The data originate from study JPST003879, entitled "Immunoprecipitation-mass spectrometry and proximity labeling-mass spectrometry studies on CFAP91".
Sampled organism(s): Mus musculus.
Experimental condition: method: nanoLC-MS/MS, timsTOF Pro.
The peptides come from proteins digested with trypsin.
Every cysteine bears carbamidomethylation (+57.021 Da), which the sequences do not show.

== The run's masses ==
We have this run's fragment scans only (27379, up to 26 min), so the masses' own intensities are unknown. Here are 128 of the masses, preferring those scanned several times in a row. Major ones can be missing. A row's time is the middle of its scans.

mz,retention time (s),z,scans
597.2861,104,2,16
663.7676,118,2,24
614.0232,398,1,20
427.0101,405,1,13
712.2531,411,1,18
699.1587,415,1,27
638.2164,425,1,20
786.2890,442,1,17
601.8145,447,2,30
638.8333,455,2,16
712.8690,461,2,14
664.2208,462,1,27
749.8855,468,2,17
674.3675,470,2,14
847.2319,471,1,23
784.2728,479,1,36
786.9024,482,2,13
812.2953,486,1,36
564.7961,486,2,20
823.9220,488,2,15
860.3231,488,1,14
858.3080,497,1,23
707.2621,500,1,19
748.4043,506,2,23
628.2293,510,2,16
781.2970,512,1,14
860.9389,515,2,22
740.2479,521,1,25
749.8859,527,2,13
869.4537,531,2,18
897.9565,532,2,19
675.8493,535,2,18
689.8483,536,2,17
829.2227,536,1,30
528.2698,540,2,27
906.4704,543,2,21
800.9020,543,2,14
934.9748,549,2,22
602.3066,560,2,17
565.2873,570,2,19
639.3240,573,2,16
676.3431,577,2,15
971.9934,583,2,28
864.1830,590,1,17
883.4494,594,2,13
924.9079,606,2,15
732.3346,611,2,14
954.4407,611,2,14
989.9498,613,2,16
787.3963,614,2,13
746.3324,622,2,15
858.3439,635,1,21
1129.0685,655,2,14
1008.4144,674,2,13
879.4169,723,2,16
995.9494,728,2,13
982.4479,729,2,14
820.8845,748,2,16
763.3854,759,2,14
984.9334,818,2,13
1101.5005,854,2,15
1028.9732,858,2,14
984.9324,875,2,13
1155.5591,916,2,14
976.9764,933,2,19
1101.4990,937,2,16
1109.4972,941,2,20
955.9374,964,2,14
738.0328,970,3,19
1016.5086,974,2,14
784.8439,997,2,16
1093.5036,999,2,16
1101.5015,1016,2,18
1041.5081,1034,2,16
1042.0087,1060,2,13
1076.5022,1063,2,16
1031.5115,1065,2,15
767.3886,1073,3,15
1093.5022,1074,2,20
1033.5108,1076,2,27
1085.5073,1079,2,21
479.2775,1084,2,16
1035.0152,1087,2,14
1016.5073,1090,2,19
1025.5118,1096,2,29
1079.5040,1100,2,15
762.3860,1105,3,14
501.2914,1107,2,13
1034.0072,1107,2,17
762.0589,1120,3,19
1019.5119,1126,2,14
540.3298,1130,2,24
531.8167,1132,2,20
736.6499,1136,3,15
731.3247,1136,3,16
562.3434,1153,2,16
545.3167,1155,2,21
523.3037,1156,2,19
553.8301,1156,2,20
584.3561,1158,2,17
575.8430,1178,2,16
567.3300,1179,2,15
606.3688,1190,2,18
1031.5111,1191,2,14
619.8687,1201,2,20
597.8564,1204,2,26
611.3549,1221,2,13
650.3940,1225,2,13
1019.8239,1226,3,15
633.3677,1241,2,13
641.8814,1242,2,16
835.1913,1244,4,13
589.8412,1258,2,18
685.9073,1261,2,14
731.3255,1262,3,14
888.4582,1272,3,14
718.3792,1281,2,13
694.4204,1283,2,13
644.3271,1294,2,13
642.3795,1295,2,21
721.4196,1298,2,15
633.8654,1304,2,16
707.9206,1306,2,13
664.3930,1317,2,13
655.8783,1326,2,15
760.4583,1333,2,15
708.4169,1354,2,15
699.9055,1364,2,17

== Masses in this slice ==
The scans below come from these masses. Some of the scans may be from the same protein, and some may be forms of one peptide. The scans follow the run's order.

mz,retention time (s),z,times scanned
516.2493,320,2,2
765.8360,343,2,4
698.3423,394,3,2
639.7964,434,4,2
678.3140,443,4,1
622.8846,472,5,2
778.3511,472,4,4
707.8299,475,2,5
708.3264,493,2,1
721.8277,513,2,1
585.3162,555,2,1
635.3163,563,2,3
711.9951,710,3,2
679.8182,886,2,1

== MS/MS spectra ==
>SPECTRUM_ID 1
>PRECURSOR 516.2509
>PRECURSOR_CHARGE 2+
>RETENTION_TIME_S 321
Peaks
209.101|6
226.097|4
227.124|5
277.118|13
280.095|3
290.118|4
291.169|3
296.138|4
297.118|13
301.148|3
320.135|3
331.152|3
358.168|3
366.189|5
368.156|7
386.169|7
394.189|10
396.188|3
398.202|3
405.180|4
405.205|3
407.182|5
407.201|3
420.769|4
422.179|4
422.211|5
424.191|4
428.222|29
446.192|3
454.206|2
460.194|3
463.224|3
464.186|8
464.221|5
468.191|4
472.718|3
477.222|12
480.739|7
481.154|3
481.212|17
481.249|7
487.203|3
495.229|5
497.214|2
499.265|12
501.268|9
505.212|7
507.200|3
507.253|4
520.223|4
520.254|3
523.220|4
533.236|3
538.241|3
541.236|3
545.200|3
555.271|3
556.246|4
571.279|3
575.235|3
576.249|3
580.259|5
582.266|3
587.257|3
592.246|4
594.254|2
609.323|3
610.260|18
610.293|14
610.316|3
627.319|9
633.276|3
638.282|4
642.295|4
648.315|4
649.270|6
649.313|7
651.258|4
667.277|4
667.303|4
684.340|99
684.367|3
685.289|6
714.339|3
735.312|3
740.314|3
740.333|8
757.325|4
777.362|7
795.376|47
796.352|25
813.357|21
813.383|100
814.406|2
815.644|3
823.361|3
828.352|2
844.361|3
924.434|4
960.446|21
Best hit: AFEGQAHSGK (99%)
Protein: Solute carrier family 2, facilitated glucose transporter member 3 (Slc2a3, P32037)
Peak assignments: internal AH = 209.10, internal FE = 277.12, y3 = 291.17, internal AHS = 296.14, internal EGQA = 386.17, b4 = 405.18, y8(2+) = 407.20, internal QAHS = 424.19, y4 = 428.22, y9(2+) = 480.74, y5-H2O = 481.25, y5 = 499.27, p-H2O(2+) = 507.25, b5 = 533.24, b6-NH3 = 587.26, y6-NH3 = 610.29, y6 = 627.32, y7-NH3 = 667.30, y7 = 684.34, y8-H2O = 795.38, y8-NH3 = 796.35, y8 = 813.38, b8 = 828.35, y9 = 960.45

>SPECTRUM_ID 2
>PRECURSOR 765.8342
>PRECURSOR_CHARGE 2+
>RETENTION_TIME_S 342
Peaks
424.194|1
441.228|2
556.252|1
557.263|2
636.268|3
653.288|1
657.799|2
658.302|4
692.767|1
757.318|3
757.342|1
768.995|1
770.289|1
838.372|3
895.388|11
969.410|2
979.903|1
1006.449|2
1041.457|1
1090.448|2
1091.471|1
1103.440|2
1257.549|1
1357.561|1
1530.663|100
Best hit: SEGPHQGPGQDHER (99%)
Protein: Protamine-2 (Prm2, P07978)
Peak assignments: b9(2+) = 424.19, y3 = 441.23, y4 = 556.25, b6 = 636.27, y12(2+) = 657.80, p-NH3(2+) = 757.32, y7 = 838.37, y8 = 895.39, y9-NH3 = 1006.45, b11 = 1090.45, y11 = 1257.55, p = 1530.66

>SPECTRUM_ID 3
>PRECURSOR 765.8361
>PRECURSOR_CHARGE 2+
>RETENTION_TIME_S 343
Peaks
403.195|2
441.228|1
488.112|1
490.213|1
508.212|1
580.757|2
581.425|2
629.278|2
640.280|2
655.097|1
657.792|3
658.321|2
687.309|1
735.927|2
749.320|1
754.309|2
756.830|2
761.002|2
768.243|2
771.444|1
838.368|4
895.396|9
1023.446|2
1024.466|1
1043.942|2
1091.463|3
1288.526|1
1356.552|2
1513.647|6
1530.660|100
The same precursor as scan 2 and at about the same time. Recurring here: scan 2's y3, y7, y8 and y12(2+).
Best hit: SEGPHQGPGQDHER (99%)
Protein: Protamine-2 (Prm2, P07978)
Peak assignments: y3 = 441.23, b5-H2O = 490.21, b5 = 508.21, y10(2+) = 580.76, y11(2+) = 629.28, y12(2+) = 657.79, p-H2O(2+) = 756.83, y7 = 838.37, y8 = 895.40, y9 = 1023.45, b13 = 1356.55, p = 1530.66

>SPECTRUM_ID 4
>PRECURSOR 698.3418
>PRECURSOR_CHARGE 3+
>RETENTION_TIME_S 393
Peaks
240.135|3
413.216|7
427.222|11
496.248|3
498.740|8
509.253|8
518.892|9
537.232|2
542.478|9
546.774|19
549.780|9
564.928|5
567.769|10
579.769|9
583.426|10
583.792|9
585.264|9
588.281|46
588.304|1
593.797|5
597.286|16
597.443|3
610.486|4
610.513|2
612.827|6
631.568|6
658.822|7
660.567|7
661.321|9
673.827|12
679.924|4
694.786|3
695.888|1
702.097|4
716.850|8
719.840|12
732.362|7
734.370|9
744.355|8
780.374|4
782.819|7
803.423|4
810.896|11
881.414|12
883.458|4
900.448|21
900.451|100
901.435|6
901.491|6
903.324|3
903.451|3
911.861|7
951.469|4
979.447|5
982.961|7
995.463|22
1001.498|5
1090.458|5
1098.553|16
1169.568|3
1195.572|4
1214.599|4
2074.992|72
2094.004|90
Best hit: GASSRPTSHNPTPAASQPSSR (90%)
Protein: Alpha-N-acetylgalactosaminide alpha-2,6-sialyltransferase 2 (St6galnac2, C0J8I2)
Peak assignments: internal PAA = 240.14, y11(2+) = 549.78, b12-H2O(2+) = 588.28, b12(2+) = 597.29, y6 = 661.32, b15(2+) = 716.85, y7 = 732.36, b8 = 744.36, b9 = 881.41, y9 = 900.45, b10 = 995.46, y10 = 1001.50, y11 = 1098.55, y12-NH3 = 1195.57

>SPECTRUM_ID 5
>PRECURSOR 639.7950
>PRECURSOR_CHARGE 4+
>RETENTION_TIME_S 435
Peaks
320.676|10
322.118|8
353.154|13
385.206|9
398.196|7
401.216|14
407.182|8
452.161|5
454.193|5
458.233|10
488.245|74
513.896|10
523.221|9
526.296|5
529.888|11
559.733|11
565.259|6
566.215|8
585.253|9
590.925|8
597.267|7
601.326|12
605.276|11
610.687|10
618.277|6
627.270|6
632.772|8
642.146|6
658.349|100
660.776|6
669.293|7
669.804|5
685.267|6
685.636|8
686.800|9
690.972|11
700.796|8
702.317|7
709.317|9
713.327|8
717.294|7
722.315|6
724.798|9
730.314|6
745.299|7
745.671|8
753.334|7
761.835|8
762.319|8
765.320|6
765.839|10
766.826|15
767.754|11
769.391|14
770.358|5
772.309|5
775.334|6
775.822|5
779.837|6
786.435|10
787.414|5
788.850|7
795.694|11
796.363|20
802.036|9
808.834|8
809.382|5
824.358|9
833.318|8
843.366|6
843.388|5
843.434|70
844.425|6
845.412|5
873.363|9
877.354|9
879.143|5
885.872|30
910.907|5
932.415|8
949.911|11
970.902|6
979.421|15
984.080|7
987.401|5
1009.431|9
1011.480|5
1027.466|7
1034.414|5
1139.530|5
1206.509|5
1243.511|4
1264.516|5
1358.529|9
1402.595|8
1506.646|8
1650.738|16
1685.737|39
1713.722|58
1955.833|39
Best hit: HQGPGQDHEREEQGQGQGLSPER (90%)
Protein: Protamine-2 (Prm2, P07978)
Peak assignments: y6-H2O(2+) = 320.68, y3 = 401.22, y4 = 488.25, b16(3+) = 590.93, y5 = 601.33, b6 = 605.28, b11-H2O(2+) = 627.27, y6 = 658.35, b12(2+) = 700.80, y7-NH3 = 769.39, y8 = 843.43, b16-NH3(2+) = 877.35, b16(2+) = 885.87, b17(2+) = 949.91, y10-NH3 = 1011.48, y11-NH3 = 1139.53, a15 = 1685.74, b15 = 1713.72, b18 = 1955.83

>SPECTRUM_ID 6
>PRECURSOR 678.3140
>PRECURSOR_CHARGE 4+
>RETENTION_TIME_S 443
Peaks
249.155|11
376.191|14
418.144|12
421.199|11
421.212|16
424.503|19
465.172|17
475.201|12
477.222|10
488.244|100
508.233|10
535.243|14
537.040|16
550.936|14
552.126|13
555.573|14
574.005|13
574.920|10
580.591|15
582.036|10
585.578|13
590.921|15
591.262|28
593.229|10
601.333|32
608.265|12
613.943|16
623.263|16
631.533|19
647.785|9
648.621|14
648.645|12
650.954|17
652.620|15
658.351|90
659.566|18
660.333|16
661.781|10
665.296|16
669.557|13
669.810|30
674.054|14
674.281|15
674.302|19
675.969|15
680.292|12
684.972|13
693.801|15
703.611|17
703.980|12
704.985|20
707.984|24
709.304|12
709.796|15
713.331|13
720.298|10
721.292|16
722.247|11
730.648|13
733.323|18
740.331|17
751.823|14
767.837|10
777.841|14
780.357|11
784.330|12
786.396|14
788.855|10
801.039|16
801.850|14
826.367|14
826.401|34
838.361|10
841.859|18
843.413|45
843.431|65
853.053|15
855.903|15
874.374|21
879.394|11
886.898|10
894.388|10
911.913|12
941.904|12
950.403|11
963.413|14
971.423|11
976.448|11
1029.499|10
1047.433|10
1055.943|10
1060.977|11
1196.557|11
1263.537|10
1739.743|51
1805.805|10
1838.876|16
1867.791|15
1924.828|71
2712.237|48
Against scan 5, the neutral mass is about 154.08 Da heavier. The peaks in common include scan 5's y4, y5, y6 and y8. Shifted by that mass, divided by the ion's charge: scan 5's b12(2+) to 777.84 (b14(2+) here), b15 to 1867.79 (b17 here).
Best hit: GPHQGPGQDHEREEQGQGQGLSPER (90%)
Protein: Protamine-2 (Prm2, P07978)
Peak assignments: b5 = 477.22, y4 = 488.24, b16(3+) = 580.59, y5 = 601.33, b17(3+) = 623.26, y6 = 658.35, p-NH3(4+) = 674.05, p-NH3(4+) 13C = 674.30, b19(3+) = 684.97, b20(3+) = 703.98, b14(2+) = 777.84, y7 = 786.40, y8-NH3 = 826.40, b15(2+) = 841.86, y8 = 843.43, b9 = 874.37, y17(2+) = 976.45, b16 = 1739.74, b17 = 1867.79, b18 = 1924.83

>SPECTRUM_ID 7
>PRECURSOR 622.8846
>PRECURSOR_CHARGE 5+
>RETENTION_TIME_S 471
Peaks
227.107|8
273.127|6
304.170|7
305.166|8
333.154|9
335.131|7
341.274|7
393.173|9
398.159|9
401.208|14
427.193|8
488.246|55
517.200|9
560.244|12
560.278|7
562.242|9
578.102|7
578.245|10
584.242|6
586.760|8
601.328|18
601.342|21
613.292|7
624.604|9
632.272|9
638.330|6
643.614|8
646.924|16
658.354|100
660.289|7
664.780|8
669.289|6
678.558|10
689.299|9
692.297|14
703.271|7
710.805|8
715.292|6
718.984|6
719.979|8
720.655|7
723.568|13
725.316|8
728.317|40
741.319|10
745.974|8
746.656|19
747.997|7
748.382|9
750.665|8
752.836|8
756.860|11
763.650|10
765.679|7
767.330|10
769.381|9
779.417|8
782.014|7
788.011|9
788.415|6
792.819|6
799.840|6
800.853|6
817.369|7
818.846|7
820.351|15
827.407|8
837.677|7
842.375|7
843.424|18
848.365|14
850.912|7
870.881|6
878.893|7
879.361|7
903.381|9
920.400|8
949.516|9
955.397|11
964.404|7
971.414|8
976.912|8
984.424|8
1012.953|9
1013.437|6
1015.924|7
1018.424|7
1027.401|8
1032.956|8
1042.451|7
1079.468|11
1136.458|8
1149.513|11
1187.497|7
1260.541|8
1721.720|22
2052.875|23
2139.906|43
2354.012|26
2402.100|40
Relative to scan 6, the neutral mass is about 400.16 Da heavier. Recurring here: that scan's y4, y5, y6 and y8. Shifted by that mass: that scan's b16 to 2139.91 (b20 here).
Best hit: SPSEGPHQGPGQDHEREEQGQGQGLSPER (90%)
Protein: Protamine-2 (Prm2, P07978)
Peak assignments: y3 = 401.21, y4 = 488.25, y5 = 601.33, y6 = 658.35, b7 = 692.30, y7-NH3 = 769.38, b8 = 820.35, y8 = 843.42, b11-H2O = 1013.44, b19-H2O(2+) = 1032.96, b20 = 2139.91, y22-NH3 = 2402.10

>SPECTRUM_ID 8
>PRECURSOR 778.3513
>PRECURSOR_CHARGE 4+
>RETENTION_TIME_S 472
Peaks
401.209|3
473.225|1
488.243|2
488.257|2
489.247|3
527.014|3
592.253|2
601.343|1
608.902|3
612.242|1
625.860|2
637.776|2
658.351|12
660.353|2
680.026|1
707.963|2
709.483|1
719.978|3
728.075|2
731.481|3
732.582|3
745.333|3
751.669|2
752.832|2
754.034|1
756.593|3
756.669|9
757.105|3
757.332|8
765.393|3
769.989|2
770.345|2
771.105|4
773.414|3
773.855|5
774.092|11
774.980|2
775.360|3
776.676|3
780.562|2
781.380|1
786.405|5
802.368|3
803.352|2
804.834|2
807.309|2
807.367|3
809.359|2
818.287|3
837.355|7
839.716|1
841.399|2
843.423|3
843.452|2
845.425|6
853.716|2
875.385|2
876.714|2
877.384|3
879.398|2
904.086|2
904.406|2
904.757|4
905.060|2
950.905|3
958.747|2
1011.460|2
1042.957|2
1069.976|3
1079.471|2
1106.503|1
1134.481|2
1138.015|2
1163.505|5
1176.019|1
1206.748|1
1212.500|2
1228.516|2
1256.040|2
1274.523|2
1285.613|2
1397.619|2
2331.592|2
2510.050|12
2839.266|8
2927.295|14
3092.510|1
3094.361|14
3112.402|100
The same neutral mass as scan 7, at another charge and at about the same time. Recurring here: scan 7's y3, y4, y6 and y8.
Best hit: SPSEGPHQGPGQDHEREEQGQGQGLSPER (90%)
Protein: Protamine-2 (Prm2, P07978)
Peak assignments: y3 = 401.21, y4 = 488.24, b13(2+) = 637.78, y6 = 658.35, y20(3+) = 745.33, y28(4+) = 756.59, b21(3+) = 756.67, p-H2O(4+) = 773.86, p-NH3(4+) = 774.09, y7 = 786.41, b24(3+) = 837.36, y15-H2O(2+) = 841.40, y8 = 843.42, b9 = 877.38, y25(3+) = 904.09, b17-H2O(2+) = 904.41, y10-NH3 = 1011.46, b21(2+) = 1134.48, b13 = 1274.52, y12 = 1285.61, y13-NH3 = 1397.62, b24 = 2510.05, y26 = 2839.27

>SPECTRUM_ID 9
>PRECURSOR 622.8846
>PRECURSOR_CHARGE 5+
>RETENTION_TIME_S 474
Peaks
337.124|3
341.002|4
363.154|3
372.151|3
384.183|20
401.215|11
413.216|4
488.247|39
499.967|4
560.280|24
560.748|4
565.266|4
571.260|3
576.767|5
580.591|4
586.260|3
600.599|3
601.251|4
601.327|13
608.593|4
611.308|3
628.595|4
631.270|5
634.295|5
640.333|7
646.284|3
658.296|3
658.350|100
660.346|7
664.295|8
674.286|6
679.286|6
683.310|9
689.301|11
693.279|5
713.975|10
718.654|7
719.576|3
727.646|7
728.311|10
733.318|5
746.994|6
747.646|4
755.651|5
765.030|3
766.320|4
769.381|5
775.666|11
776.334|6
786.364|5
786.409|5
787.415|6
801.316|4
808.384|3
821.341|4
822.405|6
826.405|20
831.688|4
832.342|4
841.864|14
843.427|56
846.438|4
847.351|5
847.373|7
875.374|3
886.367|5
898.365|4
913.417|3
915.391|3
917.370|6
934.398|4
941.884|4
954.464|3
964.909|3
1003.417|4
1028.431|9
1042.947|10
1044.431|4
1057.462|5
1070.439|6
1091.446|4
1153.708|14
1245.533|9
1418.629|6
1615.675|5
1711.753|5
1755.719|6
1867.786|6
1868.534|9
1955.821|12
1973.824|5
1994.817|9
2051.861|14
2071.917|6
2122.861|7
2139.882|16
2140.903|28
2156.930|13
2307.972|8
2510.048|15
The same precursor as scan 7 and at about the same time. Recurring here: that scan's b20, y3, y4, y5, y6 and y8.
Best hit: SPSEGPHQGPGQDHEREEQGQGQGLSPER (85%)
Protein: Protamine-2 (Prm2, P07978)
Peak assignments: y3-NH3 = 384.18, y3 = 401.22, y8-H2O(2+) = 413.22, y4 = 488.25, b12-H2O(2+) = 571.26, y5 = 601.33, y12-H2O(2+) = 634.30, y6-H2O = 640.33, y6 = 658.35, b7-H2O = 674.29, b20(3+) = 713.98, y7-NH3 = 769.38, b22(3+) = 775.67, y7 = 786.41, y8-NH3 = 826.41, y8 = 843.43, y9-NH3 = 954.46, b20(2+) = 1070.44, b20-NH3 = 2122.86, b20 = 2139.88, b20 13C = 2140.90, b22-NH3 = 2307.97, b24 = 2510.05

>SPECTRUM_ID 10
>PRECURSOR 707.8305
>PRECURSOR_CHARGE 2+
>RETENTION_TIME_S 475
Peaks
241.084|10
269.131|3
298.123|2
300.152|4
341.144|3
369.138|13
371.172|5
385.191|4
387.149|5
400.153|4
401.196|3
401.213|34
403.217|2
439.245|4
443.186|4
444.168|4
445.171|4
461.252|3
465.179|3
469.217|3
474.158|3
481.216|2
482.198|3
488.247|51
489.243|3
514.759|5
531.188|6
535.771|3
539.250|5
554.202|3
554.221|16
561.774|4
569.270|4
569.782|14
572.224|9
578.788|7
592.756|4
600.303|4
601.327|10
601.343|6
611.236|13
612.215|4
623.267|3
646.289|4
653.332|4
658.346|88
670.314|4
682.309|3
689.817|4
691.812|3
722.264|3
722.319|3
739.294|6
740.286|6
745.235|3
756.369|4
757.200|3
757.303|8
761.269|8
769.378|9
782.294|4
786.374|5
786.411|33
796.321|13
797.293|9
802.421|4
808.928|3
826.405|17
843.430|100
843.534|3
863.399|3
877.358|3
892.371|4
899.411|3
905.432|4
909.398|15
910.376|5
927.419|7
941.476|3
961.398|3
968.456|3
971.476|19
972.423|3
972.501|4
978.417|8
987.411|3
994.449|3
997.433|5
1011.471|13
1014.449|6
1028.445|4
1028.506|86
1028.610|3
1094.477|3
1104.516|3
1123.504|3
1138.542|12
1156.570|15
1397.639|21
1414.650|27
Against scan 5, the neutral mass is about 1141.50 Da lighter. The peaks in common include that scan's y3, y4, y5, y6 and y8. Shifted by that mass: scan 5's b15 to 572.22 (b5 here).
Best hit: EEQGQGQGLSPER (99%)
Protein: Protamine-2 (Prm2, P07978)
Peak assignments: b2-H2O = 241.08, b3-H2O = 369.14, y7-NH3(2+) = 385.19, b3 = 387.15, y3 = 401.21, internal EQGQ = 443.19, b4 = 444.17, y4 = 488.25, y10(2+) = 514.76, b5-H2O = 554.22, y11-H2O(2+) = 569.78, b5 = 572.22, y11(2+) = 578.79, y5 = 601.33, b6-H2O = 611.24, b6-NH3 = 612.22, y6 = 658.35, b7-H2O = 739.29, b7-NH3 = 740.29, b7 = 757.30, y7-NH3 = 769.38, y7 = 786.41, b8-H2O = 796.32, b8-NH3 = 797.29, y8-NH3 = 826.41, y8 = 843.43, b9-H2O = 909.40, b9-NH3 = 910.38, b9 = 927.42, y9 = 971.48, b10-NH3 = 997.43, y10-NH3 = 1011.47, b10 = 1014.45, y10 = 1028.51, b11-NH3 = 1094.48, y11-H2O = 1138.54, y11 = 1156.57, p = 1414.65

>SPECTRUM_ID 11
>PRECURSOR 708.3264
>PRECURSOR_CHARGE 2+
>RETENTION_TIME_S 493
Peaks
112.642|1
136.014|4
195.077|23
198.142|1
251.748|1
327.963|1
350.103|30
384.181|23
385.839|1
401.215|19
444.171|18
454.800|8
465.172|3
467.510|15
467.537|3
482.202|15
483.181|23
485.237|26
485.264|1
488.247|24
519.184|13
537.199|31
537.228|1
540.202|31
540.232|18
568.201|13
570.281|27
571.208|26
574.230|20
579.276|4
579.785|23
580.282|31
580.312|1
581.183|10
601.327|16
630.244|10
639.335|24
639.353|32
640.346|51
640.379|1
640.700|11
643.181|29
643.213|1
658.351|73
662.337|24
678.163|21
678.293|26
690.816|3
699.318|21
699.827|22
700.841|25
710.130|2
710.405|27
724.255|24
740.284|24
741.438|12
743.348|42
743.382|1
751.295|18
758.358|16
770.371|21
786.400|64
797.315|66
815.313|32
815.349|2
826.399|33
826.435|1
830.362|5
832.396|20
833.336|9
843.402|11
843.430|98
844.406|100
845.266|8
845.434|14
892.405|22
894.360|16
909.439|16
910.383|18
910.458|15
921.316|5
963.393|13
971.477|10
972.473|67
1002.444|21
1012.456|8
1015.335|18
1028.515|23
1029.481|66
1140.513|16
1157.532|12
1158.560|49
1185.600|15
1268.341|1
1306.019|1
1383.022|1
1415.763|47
Against scan 10, this peptide measures about 0.99 Da heavier. Recurring here: scan 10's b4, y3, y4, y5, y6, y7 and y8. Shifted by that mass, divided by the ion's charge: scan 10's y9 to 972.47, y10 to 1029.48, y11(2+) to 579.28.
Best hit: EEQGQ(+0.98)GQGLSPER (98%)
Protein: Protamine-2 (Prm2, P07978)
Peak assignments: y3-NH3 = 384.18, y3 = 401.22, b4 = 444.17, y4 = 488.25, y11-H2O(2+) = 570.28, y11(2+) = 579.28, y5 = 601.33, b6 = 630.24, y6-H2O = 640.35, y6 = 658.35, p-H2O(2+) = 699.32, b7-H2O = 740.28, y7 = 786.40, b8-H2O = 797.32, b8 = 815.31, y8-NH3 = 826.40, y8 = 843.43, b9-H2O = 910.38, y9 = 972.47, y10-NH3 = 1012.46, y10 = 1029.48, y11-NH3 = 1140.51, y11 = 1157.53

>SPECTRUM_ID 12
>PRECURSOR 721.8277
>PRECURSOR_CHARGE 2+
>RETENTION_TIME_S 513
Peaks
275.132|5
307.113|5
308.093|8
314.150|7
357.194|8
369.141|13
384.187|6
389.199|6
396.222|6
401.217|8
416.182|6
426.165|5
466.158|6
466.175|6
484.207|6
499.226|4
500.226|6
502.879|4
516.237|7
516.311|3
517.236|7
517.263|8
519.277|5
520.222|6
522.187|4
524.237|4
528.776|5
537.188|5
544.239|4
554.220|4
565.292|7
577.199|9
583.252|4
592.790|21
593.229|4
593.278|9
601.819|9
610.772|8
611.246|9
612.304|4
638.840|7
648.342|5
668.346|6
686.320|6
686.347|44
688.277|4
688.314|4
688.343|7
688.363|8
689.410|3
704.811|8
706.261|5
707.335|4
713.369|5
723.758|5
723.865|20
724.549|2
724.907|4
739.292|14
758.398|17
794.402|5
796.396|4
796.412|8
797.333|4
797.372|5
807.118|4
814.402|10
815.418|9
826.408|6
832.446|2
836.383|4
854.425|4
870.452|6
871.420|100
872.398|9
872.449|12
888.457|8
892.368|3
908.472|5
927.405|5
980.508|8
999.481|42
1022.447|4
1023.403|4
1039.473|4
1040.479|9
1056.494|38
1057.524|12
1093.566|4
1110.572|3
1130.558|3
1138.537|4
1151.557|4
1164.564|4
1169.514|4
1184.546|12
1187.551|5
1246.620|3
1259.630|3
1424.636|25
Relative to scan 10, the neutral mass is about 27.99 Da heavier. The peaks in common include scan 10's b9 and y3. Shifted by that mass: that scan's y4 to 516.24, y6 to 686.35, y7 to 814.40, y8 to 871.42, y9 to 999.48.
Best hit: EEQGQGQGLS(+27.99)PER (90%)
Protein: Protamine-2 (Prm2, P07978)
Peak assignments: b3-H2O = 369.14, y3-NH3 = 384.19, y3 = 401.22, b4-H2O = 426.17, y4 = 516.24, b5-H2O = 554.22, y11(2+) = 592.79, b6-H2O = 611.25, y5-NH3 = 612.30, y6-H2O = 668.35, y6 = 686.35, b7-H2O = 739.29, y7-H2O = 796.40, y7-NH3 = 797.37, y7 = 814.40, y8 = 871.42, b9 = 927.41, y9 = 999.48, y10-NH3 = 1039.47, y10 = 1056.49, y11 = 1184.55

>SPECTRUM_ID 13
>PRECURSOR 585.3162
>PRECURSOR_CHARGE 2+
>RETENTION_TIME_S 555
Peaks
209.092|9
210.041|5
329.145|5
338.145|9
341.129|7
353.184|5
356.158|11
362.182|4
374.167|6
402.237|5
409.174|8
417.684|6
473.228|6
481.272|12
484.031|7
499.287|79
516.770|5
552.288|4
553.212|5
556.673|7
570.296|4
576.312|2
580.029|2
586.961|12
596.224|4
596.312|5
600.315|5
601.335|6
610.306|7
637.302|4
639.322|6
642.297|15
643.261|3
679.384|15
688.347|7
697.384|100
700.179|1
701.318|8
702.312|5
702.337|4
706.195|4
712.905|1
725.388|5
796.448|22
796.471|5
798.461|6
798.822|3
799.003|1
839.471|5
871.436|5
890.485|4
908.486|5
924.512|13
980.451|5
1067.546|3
Best hit: GSTQVPTPPASK (99%)
Protein: Alpha-N-acetylgalactosaminide alpha-2,6-sialyltransferase 2 (St6galnac2, C0J8I2)
Peak assignments: internal PPAS = 353.18, b4-H2O = 356.16, b4 = 374.17, y4 = 402.24, b5 = 473.23, y5-H2O = 481.27, y5 = 499.29, b6-H2O = 552.29, b6 = 570.30, p-H2O(2+) = 576.31, y7-H2O = 679.38, y7 = 697.38, y8 = 796.45, y9 = 924.51

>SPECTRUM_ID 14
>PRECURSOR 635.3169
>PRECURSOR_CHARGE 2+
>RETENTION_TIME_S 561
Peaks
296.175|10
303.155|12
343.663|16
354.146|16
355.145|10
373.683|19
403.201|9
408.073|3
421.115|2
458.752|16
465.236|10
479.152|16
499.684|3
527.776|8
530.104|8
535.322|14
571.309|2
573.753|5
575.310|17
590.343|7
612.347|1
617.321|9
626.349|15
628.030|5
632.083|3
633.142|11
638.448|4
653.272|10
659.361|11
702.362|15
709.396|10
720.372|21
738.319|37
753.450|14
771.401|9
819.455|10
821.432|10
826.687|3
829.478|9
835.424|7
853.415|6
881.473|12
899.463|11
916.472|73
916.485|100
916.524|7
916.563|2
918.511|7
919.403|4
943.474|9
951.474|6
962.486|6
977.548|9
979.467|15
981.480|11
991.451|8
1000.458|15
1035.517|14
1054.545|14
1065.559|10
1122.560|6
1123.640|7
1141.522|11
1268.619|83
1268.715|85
Best hit: TDHPVMGIQSGK (90%)
Protein: Enkurin (Enkur, Q6SP97)
Peak assignments: b3 = 354.15, y9(2+) = 458.75, y6-H2O = 571.31, y7-H2O = 702.36, y7 = 720.37, b7 = 738.32, y8 = 819.46, y9-NH3 = 899.46, y9 = 916.49, a9 = 951.47, b9 = 979.47

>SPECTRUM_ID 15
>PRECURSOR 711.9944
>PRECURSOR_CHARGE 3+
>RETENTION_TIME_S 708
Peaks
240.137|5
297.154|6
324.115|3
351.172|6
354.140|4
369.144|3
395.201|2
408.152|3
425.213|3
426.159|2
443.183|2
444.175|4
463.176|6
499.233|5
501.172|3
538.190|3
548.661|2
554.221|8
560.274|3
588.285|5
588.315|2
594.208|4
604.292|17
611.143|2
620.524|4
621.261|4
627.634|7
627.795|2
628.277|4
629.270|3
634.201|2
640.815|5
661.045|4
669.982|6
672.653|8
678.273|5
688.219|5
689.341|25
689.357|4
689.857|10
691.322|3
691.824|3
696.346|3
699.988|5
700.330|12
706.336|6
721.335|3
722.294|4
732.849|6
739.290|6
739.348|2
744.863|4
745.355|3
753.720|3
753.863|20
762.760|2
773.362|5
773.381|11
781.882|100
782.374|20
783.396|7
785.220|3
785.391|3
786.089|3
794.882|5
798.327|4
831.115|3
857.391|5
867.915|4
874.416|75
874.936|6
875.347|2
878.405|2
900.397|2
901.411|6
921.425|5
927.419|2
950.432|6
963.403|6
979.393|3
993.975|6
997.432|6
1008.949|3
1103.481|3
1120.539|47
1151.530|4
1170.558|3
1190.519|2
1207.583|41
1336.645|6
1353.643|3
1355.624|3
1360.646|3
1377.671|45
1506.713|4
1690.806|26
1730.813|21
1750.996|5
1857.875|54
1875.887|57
Compared with scan 10, this peptide measures about 719.31 Da heavier. The peaks in common include scan 10's b4 and b9. Shifted by that mass, divided by the ion's charge: scan 10's y3 to 1120.54 (y9 here), y4 to 1207.58 (y10 here), y6 to 1377.67 (y12 here), y9 to 1690.81 (y15 here), y10(2+) to 874.42 (y16(2+) here).
Best hit: EEQGQGQGLSPERVEDYGR (90%)
Protein: Protamine-2 (Prm2, P07978)
Peak assignments: b3-H2O = 369.14, y3 = 395.20, b4-H2O = 426.16, b4 = 444.18, b5-H2O = 554.22, y10(2+) = 604.29, y5-H2O = 621.26, y12(2+) = 689.34, p-NH3(3+) = 706.34, b7-H2O = 739.29, b14-H2O(2+) = 739.35, y13-NH3(2+) = 744.86, y14-NH3(2+) = 773.36, y14(2+) = 781.88, y16(2+) = 874.42, b9 = 927.42, y18-H2O(2+) = 993.98, b10-NH3 = 997.43, y9 = 1120.54, y10 = 1207.58, y12-NH3 = 1360.65, y12 = 1377.67, y15 = 1690.81, y16-NH3 = 1730.81, y17-H2O = 1857.88, y17 = 1875.89

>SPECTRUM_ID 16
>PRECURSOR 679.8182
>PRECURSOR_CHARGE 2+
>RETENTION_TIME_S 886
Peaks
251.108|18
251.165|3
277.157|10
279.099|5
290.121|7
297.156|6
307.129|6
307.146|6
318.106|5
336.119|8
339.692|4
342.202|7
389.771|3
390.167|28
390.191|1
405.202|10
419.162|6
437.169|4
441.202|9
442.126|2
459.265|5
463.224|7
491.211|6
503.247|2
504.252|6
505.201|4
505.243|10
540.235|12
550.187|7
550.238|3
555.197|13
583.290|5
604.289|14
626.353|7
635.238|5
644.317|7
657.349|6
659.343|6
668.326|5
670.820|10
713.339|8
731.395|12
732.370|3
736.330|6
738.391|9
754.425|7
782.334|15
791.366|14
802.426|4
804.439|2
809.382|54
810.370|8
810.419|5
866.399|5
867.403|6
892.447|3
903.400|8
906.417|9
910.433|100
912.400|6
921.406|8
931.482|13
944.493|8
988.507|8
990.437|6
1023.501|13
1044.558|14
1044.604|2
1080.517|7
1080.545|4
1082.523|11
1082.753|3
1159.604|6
Best hit: DYGITPEYICK (99%)
Protein: Enkurin (Enkur, Q6SP97)
Peak assignments: a2 = 251.11, b2 = 279.10, y2-NH3 = 290.12, y2 = 307.15, b3-H2O = 318.11, b3 = 336.12, internal PEY = 390.17, y6(2+) = 405.20, internal TPEY = 491.21, y8-H2O(2+) = 503.25, y4 = 583.29, p-H2O(2+) = 670.82, y6-H2O = 791.37, y6 = 809.38, y7 = 910.43, b8-H2O = 921.41, y8 = 1023.50, y9 = 1080.55

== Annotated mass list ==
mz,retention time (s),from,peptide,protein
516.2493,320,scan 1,AFEGQAHSGK,Slc2a3
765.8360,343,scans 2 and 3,SEGPHQGPGQDHER,Prm2
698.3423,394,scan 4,GASSRPTSHNPTPAASQPSSR,St6galnac2
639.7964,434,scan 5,HQGPGQDHEREEQGQGQGLSPER,Prm2
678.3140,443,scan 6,GPHQGPGQDHEREEQGQGQGLSPER,Prm2
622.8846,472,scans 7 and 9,SPSEGPHQGPGQDHEREEQGQGQGLSPER,Prm2
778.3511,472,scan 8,SPSEGPHQGPGQDHEREEQGQGQGLSPER,Prm2
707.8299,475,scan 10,EEQGQGQGLSPER,Prm2
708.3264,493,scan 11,EEQGQ(+0.98)GQGLSPER,Prm2
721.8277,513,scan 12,EEQGQGQGLS(+27.99)PER,Prm2
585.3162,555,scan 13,GSTQVPTPPASK,St6galnac2
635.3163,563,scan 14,TDHPVMGIQSGK,Enkur
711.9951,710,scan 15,EEQGQGQGLSPERVEDYGR,Prm2
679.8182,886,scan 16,DYGITPEYICK,Enkur

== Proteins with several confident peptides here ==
- Scans 2, 3, 5, 6, 7, 8, 9, 10, 11, 12 and 15: 6 peptides of Protamine-2 (Prm2, P07978). These scans cover residues 8-42 of its 107 residues.
- Scans 4 and 13: 2 peptides of Alpha-N-acetylgalactosaminide alpha-2,6-sialyltransferase 2 (St6galnac2, C0J8I2). These scans cover residues 50-70 and 86-97 of its 289 residues.
- Scans 14 and 16: 2 peptides of Enkurin (Enkur, Q6SP97). These scans cover residues 92-103 and 150-160 of its 255 residues.